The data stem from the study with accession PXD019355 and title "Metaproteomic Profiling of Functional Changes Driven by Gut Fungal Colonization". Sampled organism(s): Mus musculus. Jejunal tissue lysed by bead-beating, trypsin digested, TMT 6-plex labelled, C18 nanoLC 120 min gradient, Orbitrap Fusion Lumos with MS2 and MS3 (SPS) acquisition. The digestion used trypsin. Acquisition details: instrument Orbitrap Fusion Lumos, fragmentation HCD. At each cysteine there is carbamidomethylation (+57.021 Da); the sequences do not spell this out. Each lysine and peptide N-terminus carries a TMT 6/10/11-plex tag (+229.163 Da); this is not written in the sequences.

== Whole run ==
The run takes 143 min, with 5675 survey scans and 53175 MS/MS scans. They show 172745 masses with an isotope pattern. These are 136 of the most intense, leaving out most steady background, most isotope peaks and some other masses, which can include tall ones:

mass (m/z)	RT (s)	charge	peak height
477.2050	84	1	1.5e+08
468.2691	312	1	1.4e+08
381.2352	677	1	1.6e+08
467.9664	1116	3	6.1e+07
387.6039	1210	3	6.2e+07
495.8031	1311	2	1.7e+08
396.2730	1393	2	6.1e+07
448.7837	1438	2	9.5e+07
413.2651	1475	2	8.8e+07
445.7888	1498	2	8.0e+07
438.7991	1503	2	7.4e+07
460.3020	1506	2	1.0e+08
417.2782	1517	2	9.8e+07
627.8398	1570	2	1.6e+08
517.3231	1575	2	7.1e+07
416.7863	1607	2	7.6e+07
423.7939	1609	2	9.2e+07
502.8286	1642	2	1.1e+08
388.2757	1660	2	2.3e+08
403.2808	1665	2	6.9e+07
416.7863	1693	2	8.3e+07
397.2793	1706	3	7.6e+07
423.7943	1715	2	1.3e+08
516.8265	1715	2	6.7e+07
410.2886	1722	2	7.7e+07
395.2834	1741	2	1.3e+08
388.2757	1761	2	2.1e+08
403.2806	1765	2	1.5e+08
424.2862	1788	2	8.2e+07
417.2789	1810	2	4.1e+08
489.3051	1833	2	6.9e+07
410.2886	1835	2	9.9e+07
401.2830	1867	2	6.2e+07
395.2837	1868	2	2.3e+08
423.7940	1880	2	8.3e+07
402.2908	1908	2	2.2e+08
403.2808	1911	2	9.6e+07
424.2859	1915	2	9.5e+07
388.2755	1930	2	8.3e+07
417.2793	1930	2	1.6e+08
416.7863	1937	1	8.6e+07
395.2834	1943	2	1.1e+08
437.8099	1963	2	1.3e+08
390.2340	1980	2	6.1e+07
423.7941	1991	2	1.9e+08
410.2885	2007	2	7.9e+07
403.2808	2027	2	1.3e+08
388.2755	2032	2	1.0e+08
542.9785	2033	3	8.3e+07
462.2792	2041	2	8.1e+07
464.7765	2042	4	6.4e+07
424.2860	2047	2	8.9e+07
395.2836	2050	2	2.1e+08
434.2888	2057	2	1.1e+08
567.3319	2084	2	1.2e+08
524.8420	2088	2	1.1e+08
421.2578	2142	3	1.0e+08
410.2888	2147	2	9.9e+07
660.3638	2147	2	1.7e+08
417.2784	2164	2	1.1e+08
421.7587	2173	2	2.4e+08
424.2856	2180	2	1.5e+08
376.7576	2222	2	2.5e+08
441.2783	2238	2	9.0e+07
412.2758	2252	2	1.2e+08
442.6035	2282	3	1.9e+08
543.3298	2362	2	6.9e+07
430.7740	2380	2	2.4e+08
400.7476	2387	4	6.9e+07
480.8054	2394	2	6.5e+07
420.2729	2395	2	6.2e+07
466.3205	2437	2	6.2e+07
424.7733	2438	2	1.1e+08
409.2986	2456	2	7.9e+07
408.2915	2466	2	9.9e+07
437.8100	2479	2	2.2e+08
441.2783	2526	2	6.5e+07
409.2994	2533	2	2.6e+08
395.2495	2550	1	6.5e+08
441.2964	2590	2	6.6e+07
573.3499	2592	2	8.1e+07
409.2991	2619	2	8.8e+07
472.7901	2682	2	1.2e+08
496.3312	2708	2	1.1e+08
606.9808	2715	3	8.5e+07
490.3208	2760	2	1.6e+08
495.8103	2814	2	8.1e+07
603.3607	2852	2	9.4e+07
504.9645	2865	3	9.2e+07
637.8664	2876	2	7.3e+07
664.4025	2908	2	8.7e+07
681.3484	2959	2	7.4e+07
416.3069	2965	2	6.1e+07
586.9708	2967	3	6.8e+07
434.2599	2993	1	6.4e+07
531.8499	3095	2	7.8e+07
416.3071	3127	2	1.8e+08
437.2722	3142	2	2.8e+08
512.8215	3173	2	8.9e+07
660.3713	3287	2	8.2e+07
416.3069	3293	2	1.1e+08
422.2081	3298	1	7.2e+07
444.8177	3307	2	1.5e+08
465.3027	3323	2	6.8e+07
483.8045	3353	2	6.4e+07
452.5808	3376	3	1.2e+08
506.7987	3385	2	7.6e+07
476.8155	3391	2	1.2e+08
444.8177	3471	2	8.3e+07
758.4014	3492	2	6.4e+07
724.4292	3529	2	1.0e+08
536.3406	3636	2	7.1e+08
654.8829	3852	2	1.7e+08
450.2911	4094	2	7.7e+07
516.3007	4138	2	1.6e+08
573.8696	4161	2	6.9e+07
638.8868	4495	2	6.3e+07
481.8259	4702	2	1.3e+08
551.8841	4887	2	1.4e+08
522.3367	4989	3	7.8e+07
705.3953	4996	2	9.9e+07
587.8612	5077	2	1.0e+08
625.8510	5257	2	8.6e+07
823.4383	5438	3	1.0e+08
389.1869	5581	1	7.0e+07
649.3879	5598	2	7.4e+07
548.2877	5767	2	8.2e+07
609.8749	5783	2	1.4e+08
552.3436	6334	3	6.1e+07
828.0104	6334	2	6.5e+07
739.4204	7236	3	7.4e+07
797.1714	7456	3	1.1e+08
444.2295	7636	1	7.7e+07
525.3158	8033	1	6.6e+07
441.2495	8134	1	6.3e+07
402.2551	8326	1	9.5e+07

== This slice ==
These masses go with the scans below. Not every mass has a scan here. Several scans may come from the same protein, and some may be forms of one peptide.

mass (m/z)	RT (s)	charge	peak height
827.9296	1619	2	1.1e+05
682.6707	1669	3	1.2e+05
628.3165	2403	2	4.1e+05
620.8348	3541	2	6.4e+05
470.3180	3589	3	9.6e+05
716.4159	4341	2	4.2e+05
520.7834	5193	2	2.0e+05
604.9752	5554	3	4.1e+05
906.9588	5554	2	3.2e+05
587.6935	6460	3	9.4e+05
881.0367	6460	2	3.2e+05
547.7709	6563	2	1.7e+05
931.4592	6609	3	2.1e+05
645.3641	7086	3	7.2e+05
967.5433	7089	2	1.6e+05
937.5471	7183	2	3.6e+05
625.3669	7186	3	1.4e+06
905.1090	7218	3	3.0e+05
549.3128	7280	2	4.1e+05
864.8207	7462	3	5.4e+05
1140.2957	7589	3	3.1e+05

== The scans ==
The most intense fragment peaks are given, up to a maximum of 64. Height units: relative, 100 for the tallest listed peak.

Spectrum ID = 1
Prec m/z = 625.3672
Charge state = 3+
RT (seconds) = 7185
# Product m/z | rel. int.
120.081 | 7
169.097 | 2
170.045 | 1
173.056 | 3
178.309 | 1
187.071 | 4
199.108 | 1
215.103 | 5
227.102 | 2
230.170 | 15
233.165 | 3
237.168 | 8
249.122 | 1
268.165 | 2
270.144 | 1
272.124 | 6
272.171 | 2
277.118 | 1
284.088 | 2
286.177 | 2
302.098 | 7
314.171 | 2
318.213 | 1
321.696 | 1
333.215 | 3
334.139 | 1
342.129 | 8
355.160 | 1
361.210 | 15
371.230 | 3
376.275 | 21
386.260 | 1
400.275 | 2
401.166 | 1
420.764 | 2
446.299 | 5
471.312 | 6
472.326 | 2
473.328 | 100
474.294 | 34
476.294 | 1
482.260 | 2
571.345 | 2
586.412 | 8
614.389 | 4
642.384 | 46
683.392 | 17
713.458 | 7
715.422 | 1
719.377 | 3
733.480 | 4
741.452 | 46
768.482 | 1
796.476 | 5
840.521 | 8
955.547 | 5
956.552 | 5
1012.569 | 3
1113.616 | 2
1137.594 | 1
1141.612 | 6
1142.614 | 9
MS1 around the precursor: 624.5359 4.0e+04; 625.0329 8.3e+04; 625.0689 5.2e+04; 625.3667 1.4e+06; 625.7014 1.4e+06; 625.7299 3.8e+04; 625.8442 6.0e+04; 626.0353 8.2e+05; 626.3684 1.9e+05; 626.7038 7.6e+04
Peptide matches: {"MIPAVVDGEFLPK": 0.99}
Peak identities: Imm-F at 120.081 | internal PA at 169.097 | internal DG at 173.056 | internal GE at 187.071 | internal VD at 215.103 | tag ion at 230.170 | y(2)^2 at 237.168 | internal EF-CO at 249.122 | internal PAV at 268.165 | internal VDG at 272.124 | internal EF at 277.118 | internal DGE-H2O at 284.088 | internal DGE at 302.098 | internal VVD at 314.171 | a(1) at 333.215 | internal GEF at 334.139 | b(1) at 361.210 | y(1) at 376.275 | internal VDGE at 401.166 | a(2) at 446.299 | y(2) at 473.328 | b(2) at 474.294 | internal PAVVD at 482.260 | b(3) at 571.345 | y(3) at 586.412 | a(4) at 614.389 | b(4) at 642.384 | a(5) at 713.458 | y(4) at 733.480 | b(5) at 741.452 | b(6) at 840.521 | b(7) at 955.547 | b(7)+i at 956.552 | b(8) at 1012.569 | a(9) at 1113.616 | b(9) at 1141.612

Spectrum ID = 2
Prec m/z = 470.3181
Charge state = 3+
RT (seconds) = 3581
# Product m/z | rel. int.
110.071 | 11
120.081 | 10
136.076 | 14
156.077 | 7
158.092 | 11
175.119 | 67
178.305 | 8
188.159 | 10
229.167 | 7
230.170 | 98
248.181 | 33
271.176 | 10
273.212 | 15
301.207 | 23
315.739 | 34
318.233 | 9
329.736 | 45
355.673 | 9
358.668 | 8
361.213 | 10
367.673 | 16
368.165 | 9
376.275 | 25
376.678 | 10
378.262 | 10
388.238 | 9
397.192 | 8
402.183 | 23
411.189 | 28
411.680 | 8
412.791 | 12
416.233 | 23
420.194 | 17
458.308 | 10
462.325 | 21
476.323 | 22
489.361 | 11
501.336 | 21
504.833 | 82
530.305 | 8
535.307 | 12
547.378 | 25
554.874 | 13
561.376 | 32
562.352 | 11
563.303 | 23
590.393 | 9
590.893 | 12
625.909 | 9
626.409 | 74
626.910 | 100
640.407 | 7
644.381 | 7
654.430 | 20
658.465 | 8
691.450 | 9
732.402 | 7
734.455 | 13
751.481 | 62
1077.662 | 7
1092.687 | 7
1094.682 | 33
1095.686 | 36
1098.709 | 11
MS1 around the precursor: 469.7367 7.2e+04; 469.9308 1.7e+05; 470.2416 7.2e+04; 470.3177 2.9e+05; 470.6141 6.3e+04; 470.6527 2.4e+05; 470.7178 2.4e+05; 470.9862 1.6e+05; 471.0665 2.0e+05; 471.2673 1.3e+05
Peptide matches: {"AKPPVGLLR": 0.99}
Peak identities: y(1)-NH3 at 158.092 | y(1) at 175.119 | tag ion at 230.170 | y(2)-NH3 at 271.176 | a(1) at 273.212 | b(1) at 301.207 | b(2)^2 at 329.736 | b(3)^2 at 378.262 | y(4) at 458.308 | b(5)^2 at 476.323 | b(6)^2 at 504.833 | y(8)^2 at 554.874 | b(7)^2 at 561.376 | y(6) at 654.430 | b(2) at 658.465 | y(7)-NH3 at 734.455 | y(7) at 751.481

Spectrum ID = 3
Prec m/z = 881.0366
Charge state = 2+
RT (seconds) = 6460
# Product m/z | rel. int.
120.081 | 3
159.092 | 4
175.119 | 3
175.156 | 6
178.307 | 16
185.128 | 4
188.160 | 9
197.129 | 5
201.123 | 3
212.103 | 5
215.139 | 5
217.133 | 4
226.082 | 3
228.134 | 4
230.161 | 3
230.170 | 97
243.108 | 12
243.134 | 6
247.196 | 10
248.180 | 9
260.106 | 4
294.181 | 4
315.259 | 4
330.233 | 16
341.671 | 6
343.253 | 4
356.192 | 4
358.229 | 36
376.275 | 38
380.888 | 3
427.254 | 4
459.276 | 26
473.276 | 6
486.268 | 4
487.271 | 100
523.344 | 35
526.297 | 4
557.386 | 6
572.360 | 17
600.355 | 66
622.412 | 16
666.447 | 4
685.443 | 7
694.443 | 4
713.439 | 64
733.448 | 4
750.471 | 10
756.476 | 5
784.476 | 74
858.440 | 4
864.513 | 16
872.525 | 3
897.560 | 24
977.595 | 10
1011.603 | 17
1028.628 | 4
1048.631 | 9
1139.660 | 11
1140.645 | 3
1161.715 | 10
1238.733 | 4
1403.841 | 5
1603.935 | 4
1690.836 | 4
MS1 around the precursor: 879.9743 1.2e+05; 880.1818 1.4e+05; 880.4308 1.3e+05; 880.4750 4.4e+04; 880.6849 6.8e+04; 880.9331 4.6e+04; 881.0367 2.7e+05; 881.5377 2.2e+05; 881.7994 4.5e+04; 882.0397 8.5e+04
Peptide matches: {"QEILAINQVFK": 0.99}
Peak identities: Imm-F at 120.081 | internal LA at 185.128 | internal EI-CO at 215.139 | internal IN at 228.134 | tag ion at 230.170 | internal NQ at 243.108 | internal EI at 243.134 | a(1) at 330.233 | internal INQ at 356.192 | b(1) at 358.229 | y(1) at 376.275 | internal EILA at 427.254 | a(2) at 459.276 | b(2) at 487.271 | y(2) at 523.344 | a(3) at 572.360 | b(3) at 600.355 | y(3) at 622.412 | a(4) at 685.443 | b(4) at 713.439 | y(4)-NH3 at 733.448 | y(4) at 750.471 | a(5) at 756.476 | b(5) at 784.476 | y(5) at 864.513 | precursor-NH3^2 at 872.525 | b(6) at 897.560 | y(6) at 977.595 | b(7) at 1011.603 | y(7) at 1048.631 | b(8) at 1139.660 | y(8) at 1161.715 | b(9) at 1238.733 | y(10) at 1403.841

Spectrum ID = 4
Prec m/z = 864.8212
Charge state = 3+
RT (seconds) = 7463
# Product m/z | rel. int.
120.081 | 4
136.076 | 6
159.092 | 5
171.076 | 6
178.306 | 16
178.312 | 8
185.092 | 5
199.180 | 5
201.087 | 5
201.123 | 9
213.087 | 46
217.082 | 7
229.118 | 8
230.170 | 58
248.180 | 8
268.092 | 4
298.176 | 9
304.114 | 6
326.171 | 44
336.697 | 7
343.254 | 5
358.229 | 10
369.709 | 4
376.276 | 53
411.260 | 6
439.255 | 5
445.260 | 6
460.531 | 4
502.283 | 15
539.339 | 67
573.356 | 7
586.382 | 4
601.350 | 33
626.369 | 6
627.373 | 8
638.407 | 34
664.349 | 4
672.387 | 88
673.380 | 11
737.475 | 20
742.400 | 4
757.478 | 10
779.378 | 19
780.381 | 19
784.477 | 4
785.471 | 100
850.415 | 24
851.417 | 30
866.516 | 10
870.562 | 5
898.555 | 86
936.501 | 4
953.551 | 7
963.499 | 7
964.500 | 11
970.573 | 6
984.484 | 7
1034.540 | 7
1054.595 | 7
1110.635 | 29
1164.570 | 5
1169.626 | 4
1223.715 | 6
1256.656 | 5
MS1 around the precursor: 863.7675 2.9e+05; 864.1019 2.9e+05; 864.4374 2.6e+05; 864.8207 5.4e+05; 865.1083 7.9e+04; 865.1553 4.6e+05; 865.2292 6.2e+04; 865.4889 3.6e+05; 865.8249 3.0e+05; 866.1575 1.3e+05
Peptide matches: {"QSGVALLPDLISDTSEVVYK": 0.99}
Peak identities: Imm-Y at 136.076 | internal PD-CO at 185.092 | internal IS at 201.123 | internal PD at 213.087 | internal DT at 217.082 | internal DL at 229.118 | tag ion at 230.170 | internal SDT at 304.114 | internal LPD at 326.171 | b(1) at 358.229 | y(1) at 376.276 | internal LLPD at 439.255 | b(2) at 445.260 | b(3) at 502.283 | y(2) at 539.339 | a(4) at 573.356 | b(4) at 601.350 | y(3) at 638.407 | b(5) at 672.387 | y(4) at 737.475 | a(6) at 757.478 | b(6) at 785.471 | y(5) at 866.516 | a(7) at 870.562 | b(7) at 898.555 | y(6) at 953.551 | y(7) at 1054.595 | b(9) at 1110.635 | y(8) at 1169.626 | b(10) at 1223.715 | y(9) at 1256.656

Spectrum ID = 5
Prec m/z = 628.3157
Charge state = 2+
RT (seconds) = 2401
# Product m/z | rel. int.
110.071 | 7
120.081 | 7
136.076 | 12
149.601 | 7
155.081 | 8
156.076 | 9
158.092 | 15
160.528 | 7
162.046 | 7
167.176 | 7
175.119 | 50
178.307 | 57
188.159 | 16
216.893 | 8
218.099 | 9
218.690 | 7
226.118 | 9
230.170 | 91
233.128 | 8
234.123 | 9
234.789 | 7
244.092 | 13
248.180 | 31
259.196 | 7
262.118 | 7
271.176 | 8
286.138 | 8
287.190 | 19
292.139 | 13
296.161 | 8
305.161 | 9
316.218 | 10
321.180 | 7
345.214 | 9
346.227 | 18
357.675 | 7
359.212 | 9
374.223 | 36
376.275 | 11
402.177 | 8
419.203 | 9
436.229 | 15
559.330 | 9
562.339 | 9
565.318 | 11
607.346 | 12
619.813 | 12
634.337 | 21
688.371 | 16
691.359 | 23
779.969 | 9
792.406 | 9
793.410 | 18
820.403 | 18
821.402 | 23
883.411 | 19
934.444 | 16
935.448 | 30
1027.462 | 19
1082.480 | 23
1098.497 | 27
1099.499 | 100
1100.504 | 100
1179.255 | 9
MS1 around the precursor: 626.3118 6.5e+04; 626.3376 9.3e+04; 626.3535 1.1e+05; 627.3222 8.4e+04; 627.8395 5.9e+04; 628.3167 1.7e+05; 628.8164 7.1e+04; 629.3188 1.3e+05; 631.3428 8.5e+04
Peptide matches: {"GSPYGENFR": 0.99}
Peak identities: Imm-F at 120.081 | Imm-Y at 136.076 | y(1)-NH3 at 158.092 | y(1) at 175.119 | tag ion at 230.170 | a(1) at 259.196 | b(1) at 287.190 | y(2)-NH3 at 305.161 | a(2) at 346.227 | b(2) at 374.223 | y(3)-NH3 at 419.203 | y(3) at 436.229 | b(4) at 634.337 | b(5) at 691.359 | a(6) at 792.406 | b(6) at 820.403 | b(7) at 934.444

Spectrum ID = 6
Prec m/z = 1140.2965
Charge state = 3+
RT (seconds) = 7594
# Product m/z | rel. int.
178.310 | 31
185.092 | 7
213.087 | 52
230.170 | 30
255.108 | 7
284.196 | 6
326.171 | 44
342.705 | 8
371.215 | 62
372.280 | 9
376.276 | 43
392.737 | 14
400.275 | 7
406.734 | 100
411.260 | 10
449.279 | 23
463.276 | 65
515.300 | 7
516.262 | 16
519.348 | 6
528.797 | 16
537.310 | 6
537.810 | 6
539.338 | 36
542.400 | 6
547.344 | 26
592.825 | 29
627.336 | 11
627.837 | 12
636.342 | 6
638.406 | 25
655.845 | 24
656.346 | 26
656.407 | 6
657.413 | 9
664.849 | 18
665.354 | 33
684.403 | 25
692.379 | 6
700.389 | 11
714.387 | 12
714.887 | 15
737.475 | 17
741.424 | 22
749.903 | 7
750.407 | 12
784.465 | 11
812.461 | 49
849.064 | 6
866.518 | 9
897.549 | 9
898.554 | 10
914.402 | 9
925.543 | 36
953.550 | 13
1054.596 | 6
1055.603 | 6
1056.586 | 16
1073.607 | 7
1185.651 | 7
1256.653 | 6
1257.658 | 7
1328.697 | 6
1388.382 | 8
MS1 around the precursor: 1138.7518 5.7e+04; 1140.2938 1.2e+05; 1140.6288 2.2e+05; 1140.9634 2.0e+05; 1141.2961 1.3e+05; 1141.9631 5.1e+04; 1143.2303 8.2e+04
Compared with scan 4, this peptide measures about 826.43 Da heavier. Recurring here: that scan's y(1), y(2), y(3), y(4), y(5), y(6), y(7) and y(9). Moved by the same mass: that scan's b(3) to 1328.697 (b(11) here).
Peptide matches: {"GLFHGAIMQSGVALLPDLISDTSEVVYK": 0.99}
Peak identities: internal PD-CO at 185.092 | internal PD at 213.087 | tag ion at 230.170 | internal VAL at 284.196 | internal LPD at 326.171 | b(4)^2 at 342.705 | b(5)^2 at 371.215 | a(2) at 372.280 | y(1) at 376.276 | b(2) at 400.275 | b(6)^2 at 406.734 | b(7)^2 at 463.276 | a(3) at 519.348 | b(8)^2 at 528.797 | y(2) at 539.338 | b(3) at 547.344 | b(9)^2 at 592.825 | b(10)-H2O^2 at 627.336 | b(10)-H2O^2+i at 627.837 | b(10)^2 at 636.342 | y(3) at 638.406 | b(11)-H2O^2 at 655.845 | b(11)-H2O^2+i at 656.346 | a(4) at 656.407 | b(11)^2 at 664.849 | b(4) at 684.403 | b(12)^2 at 714.387 | b(12)^2+i at 714.887 | y(4) at 737.475 | b(5) at 741.424 | b(13)^2 at 749.903 | b(13)^2+i at 750.407 | a(6) at 784.465 | b(6) at 812.461 | y(5) at 866.518 | a(7) at 897.549 | a(7)+i at 898.554 | b(7) at 925.543 | y(6) at 953.550 | y(7) at 1054.596 | y(7)+i at 1055.603 | b(8) at 1056.586 | b(19)-NH3^2 at 1073.607 | y(9) at 1256.653 | y(9)+i at 1257.658 | b(11) at 1328.697

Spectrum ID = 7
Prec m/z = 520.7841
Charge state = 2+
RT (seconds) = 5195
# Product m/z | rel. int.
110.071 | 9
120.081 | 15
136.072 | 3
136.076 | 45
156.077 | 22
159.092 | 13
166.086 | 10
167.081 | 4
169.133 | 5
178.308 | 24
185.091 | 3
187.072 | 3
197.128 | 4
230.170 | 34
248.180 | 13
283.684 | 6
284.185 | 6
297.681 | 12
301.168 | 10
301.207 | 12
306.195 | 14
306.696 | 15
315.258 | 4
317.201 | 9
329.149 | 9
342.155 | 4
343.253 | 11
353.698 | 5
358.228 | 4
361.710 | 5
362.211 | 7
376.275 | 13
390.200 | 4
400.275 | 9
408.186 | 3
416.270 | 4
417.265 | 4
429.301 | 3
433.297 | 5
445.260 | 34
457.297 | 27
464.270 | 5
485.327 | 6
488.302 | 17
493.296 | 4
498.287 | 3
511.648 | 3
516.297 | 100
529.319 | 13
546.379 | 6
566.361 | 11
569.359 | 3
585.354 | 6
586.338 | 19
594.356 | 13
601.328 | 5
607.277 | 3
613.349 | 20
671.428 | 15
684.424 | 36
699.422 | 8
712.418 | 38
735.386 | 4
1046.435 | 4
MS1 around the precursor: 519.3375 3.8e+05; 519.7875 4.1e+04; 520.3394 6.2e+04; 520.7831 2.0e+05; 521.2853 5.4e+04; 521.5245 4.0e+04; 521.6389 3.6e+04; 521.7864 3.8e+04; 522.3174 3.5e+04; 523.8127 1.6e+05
Peptide matches: {"SQAPVYF": 0.98}
Peak identities: Imm-F at 120.081 | Imm-Y at 136.076 | y(1) at 166.086 | tag ion at 230.170 | b(1) at 317.201 | y(2) at 329.149 | a(2) at 417.265 | b(2) at 445.260 | a(3) at 488.302 | b(3)-H2O at 498.287 | b(3) at 516.297 | a(4) at 585.354 | b(4) at 613.349 | a(5) at 684.424 | b(5) at 712.418

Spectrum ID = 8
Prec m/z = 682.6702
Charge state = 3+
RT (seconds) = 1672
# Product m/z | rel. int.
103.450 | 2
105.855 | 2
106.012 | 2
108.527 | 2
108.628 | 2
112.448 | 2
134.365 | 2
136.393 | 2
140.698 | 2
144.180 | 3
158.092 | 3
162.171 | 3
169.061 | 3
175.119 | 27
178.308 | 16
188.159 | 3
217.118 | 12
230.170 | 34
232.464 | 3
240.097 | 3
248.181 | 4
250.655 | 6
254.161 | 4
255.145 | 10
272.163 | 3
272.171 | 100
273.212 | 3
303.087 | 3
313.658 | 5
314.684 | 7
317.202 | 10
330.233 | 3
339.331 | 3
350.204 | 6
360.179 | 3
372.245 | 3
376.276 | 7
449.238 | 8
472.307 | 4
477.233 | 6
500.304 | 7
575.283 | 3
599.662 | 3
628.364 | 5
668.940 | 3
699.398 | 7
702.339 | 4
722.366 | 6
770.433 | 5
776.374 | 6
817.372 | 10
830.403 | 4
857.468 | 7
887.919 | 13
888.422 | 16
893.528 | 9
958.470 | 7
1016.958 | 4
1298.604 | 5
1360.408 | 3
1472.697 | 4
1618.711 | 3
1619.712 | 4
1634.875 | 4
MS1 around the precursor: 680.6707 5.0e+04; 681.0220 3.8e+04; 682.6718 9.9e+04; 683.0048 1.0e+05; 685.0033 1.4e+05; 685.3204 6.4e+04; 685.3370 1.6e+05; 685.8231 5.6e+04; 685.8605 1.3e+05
Peptide matches: {"SCPGADKGPDTDDPR": 0.99}
Peak identities: y(1)-NH3 at 158.092 | y(1) at 175.119 | tag ion at 230.170 | y(2)-H2O at 254.161 | y(2)-NH3 at 255.145 | y(2) at 272.171 | b(1) at 317.202 | a(2) at 449.238 | b(2) at 477.233 | b(5) at 702.339 | b(10)^2 at 722.366 | b(6) at 817.372 | b(12)^2 at 830.403 | b(13)^2 at 887.919 | b(13)^2+i at 888.422

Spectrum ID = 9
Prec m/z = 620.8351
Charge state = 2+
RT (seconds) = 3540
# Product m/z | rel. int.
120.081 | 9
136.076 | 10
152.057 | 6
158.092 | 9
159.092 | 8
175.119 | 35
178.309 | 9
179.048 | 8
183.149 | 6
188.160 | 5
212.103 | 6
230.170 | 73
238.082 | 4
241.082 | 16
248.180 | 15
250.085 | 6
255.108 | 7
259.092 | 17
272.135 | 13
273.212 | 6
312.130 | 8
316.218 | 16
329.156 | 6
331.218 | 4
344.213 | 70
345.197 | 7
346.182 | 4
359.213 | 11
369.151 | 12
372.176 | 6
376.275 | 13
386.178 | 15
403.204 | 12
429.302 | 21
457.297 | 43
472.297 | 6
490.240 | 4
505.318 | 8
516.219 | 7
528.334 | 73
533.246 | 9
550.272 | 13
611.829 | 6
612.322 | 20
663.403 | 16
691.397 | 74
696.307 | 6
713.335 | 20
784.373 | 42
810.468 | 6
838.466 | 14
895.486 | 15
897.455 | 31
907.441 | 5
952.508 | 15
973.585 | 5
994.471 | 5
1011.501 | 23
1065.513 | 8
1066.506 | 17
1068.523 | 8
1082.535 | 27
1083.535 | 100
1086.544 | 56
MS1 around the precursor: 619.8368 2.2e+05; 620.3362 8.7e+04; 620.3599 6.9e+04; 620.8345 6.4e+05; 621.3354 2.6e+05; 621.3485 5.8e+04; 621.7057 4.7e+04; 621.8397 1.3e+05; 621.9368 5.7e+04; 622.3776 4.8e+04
Peptide matches: {"NIAYFGGNR": 0.99}
Peak identities: Imm-F at 120.081 | Imm-Y at 136.076 | y(1)-NH3 at 158.092 | y(1) at 175.119 | tag ion at 230.170 | y(2)-NH3 at 272.135 | a(1) at 316.218 | y(3)-NH3 at 329.156 | b(1) at 344.213 | y(3) at 346.182 | y(4)-NH3 at 386.178 | y(4) at 403.204 | a(2) at 429.302 | b(2) at 457.297 | b(3) at 528.334 | y(5)-NH3 at 533.246 | y(5) at 550.272 | precursor-H2O^2 at 611.829 | precursor-NH3^2 at 612.322 | a(4) at 663.403 | b(4) at 691.397 | y(6)-NH3 at 696.307 | y(6) at 713.335 | y(7) at 784.373 | a(5) at 810.468 | b(5) at 838.466 | b(6) at 895.486 | y(8) at 897.455 | b(7) at 952.508

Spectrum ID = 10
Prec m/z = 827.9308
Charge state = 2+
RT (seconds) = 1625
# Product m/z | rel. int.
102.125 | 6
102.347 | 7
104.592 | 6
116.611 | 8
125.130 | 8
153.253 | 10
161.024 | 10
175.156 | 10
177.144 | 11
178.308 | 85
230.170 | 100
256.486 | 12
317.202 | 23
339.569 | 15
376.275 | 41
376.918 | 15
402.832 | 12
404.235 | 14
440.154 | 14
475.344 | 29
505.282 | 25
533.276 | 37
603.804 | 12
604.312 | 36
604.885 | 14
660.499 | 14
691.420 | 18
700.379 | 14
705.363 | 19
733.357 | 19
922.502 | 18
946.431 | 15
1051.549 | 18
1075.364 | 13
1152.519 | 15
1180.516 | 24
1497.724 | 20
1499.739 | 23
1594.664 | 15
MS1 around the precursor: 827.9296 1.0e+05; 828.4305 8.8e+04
Peptide matches: {"SSEAESGSSEVK": 0.99}
Peak identities: tag ion at 230.170 | b(1) at 317.202 | y(1) at 376.275 | b(2) at 404.235 | y(2) at 475.344 | a(3) at 505.282 | b(3) at 533.276 | b(4) at 604.312 | y(4) at 691.420 | a(5) at 705.363 | b(5) at 733.357 | y(7) at 922.502 | b(8)-H2O at 946.431 | y(8) at 1051.549 | a(10) at 1152.519 | b(10) at 1180.516

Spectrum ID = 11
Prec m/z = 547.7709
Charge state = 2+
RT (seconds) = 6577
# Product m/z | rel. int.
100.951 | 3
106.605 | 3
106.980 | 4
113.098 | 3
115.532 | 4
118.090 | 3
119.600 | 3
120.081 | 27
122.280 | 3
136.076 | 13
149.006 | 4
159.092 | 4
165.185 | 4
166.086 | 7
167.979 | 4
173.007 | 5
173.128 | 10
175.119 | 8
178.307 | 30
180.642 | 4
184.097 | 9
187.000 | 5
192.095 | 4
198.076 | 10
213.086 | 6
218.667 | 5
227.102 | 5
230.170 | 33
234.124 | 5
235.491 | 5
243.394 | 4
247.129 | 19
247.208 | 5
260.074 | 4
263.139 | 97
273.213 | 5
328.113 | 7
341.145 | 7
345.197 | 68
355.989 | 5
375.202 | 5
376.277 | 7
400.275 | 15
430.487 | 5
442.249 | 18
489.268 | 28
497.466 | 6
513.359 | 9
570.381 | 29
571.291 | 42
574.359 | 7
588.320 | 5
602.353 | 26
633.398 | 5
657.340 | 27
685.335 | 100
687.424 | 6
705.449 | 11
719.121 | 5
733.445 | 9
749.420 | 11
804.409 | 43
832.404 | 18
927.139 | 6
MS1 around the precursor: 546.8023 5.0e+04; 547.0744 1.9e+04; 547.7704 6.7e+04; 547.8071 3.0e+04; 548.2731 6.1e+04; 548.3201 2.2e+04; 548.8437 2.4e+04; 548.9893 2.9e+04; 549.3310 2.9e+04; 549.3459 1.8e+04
Peptide matches: {"DPENFPF": 0.98}
Peak identities: Imm-F at 120.081 | y(1) at 166.086 | internal PE at 227.102 | tag ion at 230.170 | y(2) at 263.139 | internal PEN at 341.145 | b(1) at 345.197 | b(2) at 442.249 | b(3) at 571.291 | a(4) at 657.340 | b(4) at 685.335 | a(5) at 804.409 | b(5) at 832.404

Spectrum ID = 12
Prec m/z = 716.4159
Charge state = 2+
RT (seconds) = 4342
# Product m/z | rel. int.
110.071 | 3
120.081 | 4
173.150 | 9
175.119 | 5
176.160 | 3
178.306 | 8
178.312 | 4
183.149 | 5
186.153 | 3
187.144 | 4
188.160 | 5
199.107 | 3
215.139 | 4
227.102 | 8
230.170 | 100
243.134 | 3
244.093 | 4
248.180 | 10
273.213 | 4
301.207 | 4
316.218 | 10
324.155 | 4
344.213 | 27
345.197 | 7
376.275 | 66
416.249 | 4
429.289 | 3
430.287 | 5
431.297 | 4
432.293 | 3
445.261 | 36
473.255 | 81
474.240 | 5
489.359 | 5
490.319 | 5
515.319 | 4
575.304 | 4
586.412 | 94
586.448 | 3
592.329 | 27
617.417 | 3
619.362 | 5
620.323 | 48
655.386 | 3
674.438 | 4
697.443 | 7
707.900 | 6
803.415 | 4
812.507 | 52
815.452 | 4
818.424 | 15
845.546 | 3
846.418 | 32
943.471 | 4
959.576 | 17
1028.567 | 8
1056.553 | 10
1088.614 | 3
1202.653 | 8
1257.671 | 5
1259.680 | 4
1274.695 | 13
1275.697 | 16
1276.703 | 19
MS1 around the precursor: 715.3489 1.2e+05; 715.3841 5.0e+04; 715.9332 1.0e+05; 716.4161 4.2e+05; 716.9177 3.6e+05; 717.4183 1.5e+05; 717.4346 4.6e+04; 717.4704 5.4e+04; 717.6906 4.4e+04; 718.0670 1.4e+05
Peptide matches: {"NEFPEPIK": 0.99}
Peak identities: Imm-F at 120.081 | internal PE-CO at 199.107 | internal PE at 227.102 | tag ion at 230.170 | a(1) at 316.218 | internal PEP at 324.155 | b(1) at 344.213 | y(1) at 376.275 | a(2) at 445.261 | b(2) at 473.255 | y(2) at 489.359 | y(3) at 586.412 | a(3) at 592.329 | b(3) at 620.323 | y(4)-H2O at 697.443 | precursor-NH3^2 at 707.900 | y(5) at 812.507 | a(5) at 818.424 | b(5) at 846.418 | b(6) at 943.471 | y(6) at 959.576 | a(7) at 1028.567 | b(7) at 1056.553 | y(7) at 1088.614

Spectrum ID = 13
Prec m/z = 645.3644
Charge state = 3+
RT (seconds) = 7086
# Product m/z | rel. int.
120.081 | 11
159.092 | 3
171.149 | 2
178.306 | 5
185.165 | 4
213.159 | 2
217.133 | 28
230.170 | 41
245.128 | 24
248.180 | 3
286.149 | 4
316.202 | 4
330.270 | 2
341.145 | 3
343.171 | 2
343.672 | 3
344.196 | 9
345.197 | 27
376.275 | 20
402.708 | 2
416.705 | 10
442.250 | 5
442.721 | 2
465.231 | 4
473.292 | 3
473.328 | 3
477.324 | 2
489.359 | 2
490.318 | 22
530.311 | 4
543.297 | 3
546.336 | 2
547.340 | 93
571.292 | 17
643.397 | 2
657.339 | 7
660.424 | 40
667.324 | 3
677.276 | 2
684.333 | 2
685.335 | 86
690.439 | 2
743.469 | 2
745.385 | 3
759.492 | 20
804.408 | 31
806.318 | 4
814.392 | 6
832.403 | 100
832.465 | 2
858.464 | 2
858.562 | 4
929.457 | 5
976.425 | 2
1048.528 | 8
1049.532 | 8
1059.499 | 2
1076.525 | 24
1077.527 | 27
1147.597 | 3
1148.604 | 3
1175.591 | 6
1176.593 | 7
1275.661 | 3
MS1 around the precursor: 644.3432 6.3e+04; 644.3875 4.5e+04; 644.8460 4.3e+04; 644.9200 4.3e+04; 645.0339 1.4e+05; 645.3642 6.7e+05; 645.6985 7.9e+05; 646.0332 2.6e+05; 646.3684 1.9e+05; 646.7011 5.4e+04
Against scan 11, the neutral mass is about 839.54 Da heavier. Shared peaks include scan 11's b(1), b(2), b(3), b(4) and b(5).
Peptide matches: {"DPENFPFVVLGNK": 0.99}
Peak identities: Imm-F at 120.081 | internal VL-CO at 185.165 | internal VL at 213.159 | internal FP-CO at 217.133 | tag ion at 230.170 | internal FP at 245.128 | internal PEN at 341.145 | internal PFV at 344.196 | b(1) at 345.197 | y(1) at 376.275 | b(2) at 442.250 | y(2)-NH3 at 473.292 | y(2) at 490.318 | y(3)-NH3 at 530.311 | a(3) at 543.297 | y(3) at 547.340 | b(3) at 571.292 | y(4)-NH3 at 643.397 | a(4) at 657.339 | y(4) at 660.424 | b(4)-H2O at 667.324 | b(4) at 685.335 | y(5) at 759.492 | a(5) at 804.408 | b(5)-H2O at 814.392 | b(5) at 832.403 | y(6) at 858.562 | b(6) at 929.457 | a(7) at 1048.528 | a(7)+i at 1049.532 | b(7)-NH3 at 1059.499 | b(7) at 1076.525 | b(7)+i at 1077.527 | a(8) at 1147.597 | a(8)+i at 1148.604 | b(8) at 1175.591 | b(8)+i at 1176.593

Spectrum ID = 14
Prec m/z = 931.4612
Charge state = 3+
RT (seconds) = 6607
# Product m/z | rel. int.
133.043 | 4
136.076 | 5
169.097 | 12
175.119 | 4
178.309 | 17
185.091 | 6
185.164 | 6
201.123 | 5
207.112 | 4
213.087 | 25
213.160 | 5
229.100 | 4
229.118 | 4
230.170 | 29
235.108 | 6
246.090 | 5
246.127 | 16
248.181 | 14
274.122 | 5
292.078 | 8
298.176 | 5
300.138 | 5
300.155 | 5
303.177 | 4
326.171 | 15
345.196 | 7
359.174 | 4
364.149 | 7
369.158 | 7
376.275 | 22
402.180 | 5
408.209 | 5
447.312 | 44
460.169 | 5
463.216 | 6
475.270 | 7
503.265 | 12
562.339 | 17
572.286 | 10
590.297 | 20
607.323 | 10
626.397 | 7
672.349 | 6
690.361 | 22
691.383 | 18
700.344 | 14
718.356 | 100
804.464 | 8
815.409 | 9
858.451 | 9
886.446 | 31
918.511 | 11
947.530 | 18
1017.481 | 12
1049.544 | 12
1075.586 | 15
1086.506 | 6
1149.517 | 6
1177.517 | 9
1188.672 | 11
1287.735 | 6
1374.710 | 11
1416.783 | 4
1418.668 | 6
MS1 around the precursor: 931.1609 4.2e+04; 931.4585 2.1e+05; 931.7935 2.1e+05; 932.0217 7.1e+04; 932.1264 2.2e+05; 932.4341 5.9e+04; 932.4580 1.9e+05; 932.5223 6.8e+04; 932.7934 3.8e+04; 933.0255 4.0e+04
Peptide matches: {"DGTSQPAMCLQPDIMNLEDAK": 0.99}
Peak identities: Imm-C(cam) at 133.043 | internal PA at 169.097 | internal PD-CO at 185.091 | internal DI-CO at 201.123 | internal PD at 213.087 | internal DI at 229.118 | tag ion at 230.170 | internal MN at 246.090 | internal CL-CO at 246.127 | internal CL at 274.122 | internal MC at 292.078 | internal PAM at 300.138 | internal PDI at 326.171 | b(1) at 345.196 | internal IMN at 359.174 | y(1) at 376.275 | internal CLQ at 402.180 | y(2) at 447.312 | internal PAMC at 460.169 | a(3) at 475.270 | b(3) at 503.265 | y(3) at 562.339 | b(4)-H2O at 572.286 | b(4) at 590.297 | a(5) at 690.361 | y(4) at 691.383 | b(5)-H2O at 700.344 | b(5) at 718.356 | y(5) at 804.464 | b(6) at 815.409 | a(7) at 858.451 | b(7) at 886.446 | y(6) at 918.511 | b(8) at 1017.481 | y(7) at 1049.544 | a(9) at 1149.517 | b(9) at 1177.517 | y(10) at 1374.710 | b(11) at 1418.668

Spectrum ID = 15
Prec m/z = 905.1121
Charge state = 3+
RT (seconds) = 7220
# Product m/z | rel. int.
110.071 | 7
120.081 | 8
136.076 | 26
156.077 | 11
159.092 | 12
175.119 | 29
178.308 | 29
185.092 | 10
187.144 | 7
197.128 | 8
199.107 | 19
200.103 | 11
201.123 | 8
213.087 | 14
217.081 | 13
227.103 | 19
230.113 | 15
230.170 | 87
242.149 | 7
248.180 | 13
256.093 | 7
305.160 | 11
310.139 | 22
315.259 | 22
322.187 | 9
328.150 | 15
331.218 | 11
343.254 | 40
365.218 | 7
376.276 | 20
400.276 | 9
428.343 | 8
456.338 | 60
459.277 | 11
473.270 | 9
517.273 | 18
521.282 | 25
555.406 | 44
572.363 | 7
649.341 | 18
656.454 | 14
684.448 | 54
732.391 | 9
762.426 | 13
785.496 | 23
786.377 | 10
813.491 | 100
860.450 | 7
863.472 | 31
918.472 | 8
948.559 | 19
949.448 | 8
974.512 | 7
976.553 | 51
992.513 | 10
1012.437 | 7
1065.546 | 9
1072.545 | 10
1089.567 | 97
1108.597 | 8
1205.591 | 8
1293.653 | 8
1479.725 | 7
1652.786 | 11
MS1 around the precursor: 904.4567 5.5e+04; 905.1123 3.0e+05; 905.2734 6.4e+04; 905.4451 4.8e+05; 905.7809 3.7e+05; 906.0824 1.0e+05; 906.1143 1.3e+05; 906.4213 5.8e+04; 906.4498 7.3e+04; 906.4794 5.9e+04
Peptide matches: {"LLVEEYMGDTEDPETLQAQFR": 0.99}
Peak identities: Imm-F at 120.081 | Imm-Y at 136.076 | y(1) at 175.119 | internal DP-CO at 185.092 | internal PE-CO at 199.107 | internal QA at 200.103 | internal DP at 213.087 | internal DT at 217.081 | internal PE at 227.103 | tag ion at 230.170 | internal LQ at 242.149 | y(2)-NH3 at 305.160 | internal PET-H2O at 310.139 | a(1) at 315.259 | y(2) at 322.187 | internal PET at 328.150 | b(1) at 343.254 | a(2) at 428.343 | b(2) at 456.338 | y(4) at 521.282 | b(3) at 555.406 | y(5) at 649.341 | a(4) at 656.454 | b(4) at 684.448 | y(6) at 762.426 | a(5) at 785.496 | b(5) at 813.491 | y(7) at 863.472 | a(6) at 948.559 | y(8)-H2O at 974.512 | b(6) at 976.553 | y(8) at 992.513 | y(9)-NH3 at 1072.545 | y(9) at 1089.567

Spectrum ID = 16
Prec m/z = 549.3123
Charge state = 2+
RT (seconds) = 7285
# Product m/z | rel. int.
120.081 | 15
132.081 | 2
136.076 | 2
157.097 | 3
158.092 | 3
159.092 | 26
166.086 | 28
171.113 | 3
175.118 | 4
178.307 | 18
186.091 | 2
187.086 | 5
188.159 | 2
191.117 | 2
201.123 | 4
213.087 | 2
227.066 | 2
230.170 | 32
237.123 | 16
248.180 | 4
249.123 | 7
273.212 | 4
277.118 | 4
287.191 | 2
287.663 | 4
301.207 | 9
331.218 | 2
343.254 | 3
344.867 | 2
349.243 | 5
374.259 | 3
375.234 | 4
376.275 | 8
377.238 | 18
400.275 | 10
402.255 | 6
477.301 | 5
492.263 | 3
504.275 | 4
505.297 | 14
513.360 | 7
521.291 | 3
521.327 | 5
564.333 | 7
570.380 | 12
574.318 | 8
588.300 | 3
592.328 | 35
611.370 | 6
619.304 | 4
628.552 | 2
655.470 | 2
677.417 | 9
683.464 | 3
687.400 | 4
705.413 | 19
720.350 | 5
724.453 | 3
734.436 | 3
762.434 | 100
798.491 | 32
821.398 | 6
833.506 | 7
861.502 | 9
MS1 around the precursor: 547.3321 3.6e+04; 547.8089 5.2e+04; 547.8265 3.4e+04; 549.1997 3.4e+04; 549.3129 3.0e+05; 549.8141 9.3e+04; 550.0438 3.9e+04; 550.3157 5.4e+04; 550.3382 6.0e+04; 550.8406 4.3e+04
Peptide matches: {"FQSLGVAF": 0.99}
Peak identities: Imm-F at 120.081 | internal GV at 157.097 | y(1) at 166.086 | internal LG at 171.113 | internal SL at 201.123 | tag ion at 230.170 | y(2) at 237.123 | a(1) at 349.243 | b(1) at 377.238 | a(2) at 477.301 | b(2) at 505.297 | a(3) at 564.333 | b(3)-H2O at 574.318 | b(3) at 592.328 | a(4) at 677.417 | b(4)-H2O at 687.400 | b(4) at 705.413 | a(5) at 734.436 | b(5) at 762.434 | a(6) at 833.506 | b(6) at 861.502

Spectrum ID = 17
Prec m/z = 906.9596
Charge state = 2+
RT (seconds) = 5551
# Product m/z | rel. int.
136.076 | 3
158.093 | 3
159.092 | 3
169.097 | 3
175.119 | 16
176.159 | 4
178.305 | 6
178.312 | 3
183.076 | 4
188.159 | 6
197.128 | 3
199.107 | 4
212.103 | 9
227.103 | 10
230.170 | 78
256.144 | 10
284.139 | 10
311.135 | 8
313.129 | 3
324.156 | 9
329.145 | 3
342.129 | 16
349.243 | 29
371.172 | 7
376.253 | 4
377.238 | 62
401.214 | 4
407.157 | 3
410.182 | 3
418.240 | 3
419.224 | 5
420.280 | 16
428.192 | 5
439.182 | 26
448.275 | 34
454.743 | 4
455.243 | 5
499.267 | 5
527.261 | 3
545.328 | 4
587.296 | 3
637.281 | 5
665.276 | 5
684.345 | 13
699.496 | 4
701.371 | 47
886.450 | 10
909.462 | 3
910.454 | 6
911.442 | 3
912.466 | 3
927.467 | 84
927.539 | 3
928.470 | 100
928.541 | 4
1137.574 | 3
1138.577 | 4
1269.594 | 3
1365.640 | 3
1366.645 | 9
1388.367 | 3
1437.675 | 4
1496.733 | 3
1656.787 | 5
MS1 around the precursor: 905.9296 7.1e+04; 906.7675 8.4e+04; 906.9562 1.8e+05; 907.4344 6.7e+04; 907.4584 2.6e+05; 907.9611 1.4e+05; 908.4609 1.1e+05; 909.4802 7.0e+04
Peptide matches: {"FAPPEDPEPWSGVR": 0.99}
Peak identities: y(1)-NH3 at 158.093 | Imm-W at 159.092 | internal AP at 169.097 | y(1) at 175.119 | internal PE-CO at 199.107 | internal PE at 227.103 | tag ion at 230.170 | internal PW-CO at 256.144 | internal PW at 284.139 | internal PPE at 324.156 | internal PED at 342.129 | a(1) at 349.243 | internal PWS at 371.172 | b(1) at 377.238 | y(4)-NH3 at 401.214 | y(4) at 418.240 | a(2) at 420.280 | internal PWSG at 428.192 | internal PPED at 439.182 | b(2) at 448.275 | internal PWSGV at 527.261 | b(3) at 545.328 | y(5)-NH3 at 587.296 | internal PPEDPE at 665.276 | y(6)-NH3 at 684.345 | y(6) at 701.371 | b(6) at 886.450 | y(8)-H2O at 909.462 | y(8) at 927.467 | y(12) at 1365.640

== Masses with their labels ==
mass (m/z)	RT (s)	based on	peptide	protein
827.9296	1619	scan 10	SSEAESGSSEVK	Mrps22
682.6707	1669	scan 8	SCPGADKGPDTDDPR	Prkca
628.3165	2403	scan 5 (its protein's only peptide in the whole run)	GSPYGENFR	Ang4 (rests on one peptide)
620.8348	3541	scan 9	NIAYFGGNR	Ces2a
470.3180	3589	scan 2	AKPPVGLLR	Ces2a
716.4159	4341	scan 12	NEFPEPIK	Rab7a
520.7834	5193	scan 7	SQAPVYF	Ces2a
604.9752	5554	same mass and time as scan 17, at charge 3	FAPPEDPEPWSGVR	Ces2a
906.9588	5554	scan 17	FAPPEDPEPWSGVR	Ces2a
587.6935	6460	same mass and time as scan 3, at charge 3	QEILAINQVFK	Ces2a
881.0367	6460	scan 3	QEILAINQVFK	Ces2a
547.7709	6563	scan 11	DPENFPF	Rab7a
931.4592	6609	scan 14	DGTSQPAMCLQPDIMNLEDAK	Ces2a
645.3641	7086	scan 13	DPENFPFVVLGNK	Rab7a
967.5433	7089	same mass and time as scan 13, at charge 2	DPENFPFVVLGNK	Rab7a
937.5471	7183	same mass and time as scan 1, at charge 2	MIPAVVDGEFLPK	Ces2a
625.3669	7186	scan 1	MIPAVVDGEFLPK	Ces2a
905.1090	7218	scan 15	LLVEEYMGDTEDPETLQAQFR	Ces2a
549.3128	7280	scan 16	FQSLGVAF	Rab7a
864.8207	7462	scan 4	QSGVALLPDLISDTSEVVYK	Ces2a
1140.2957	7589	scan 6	GLFHGAIMQSGVALLPDLISDTSEVVYK	Ces2a

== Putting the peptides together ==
- Scans 1, 2, 3, 4, 6, 7, 9, 14, 15 and 17: 10 peptides of Pyrethroid hydrolase Ces2a (Ces2a, Q8QZR3). These scans cover residues 64-107, 210-218, 244-271, 297-320, 387-407 and 428-434 of its 558 residues.
- Scans 11, 12, 13 and 16: 4 peptides of Ras-related protein Rab-7a (Rab7a, P51150). These scans cover residues 70-77, 114-126 and 184-191 of its 207 residues.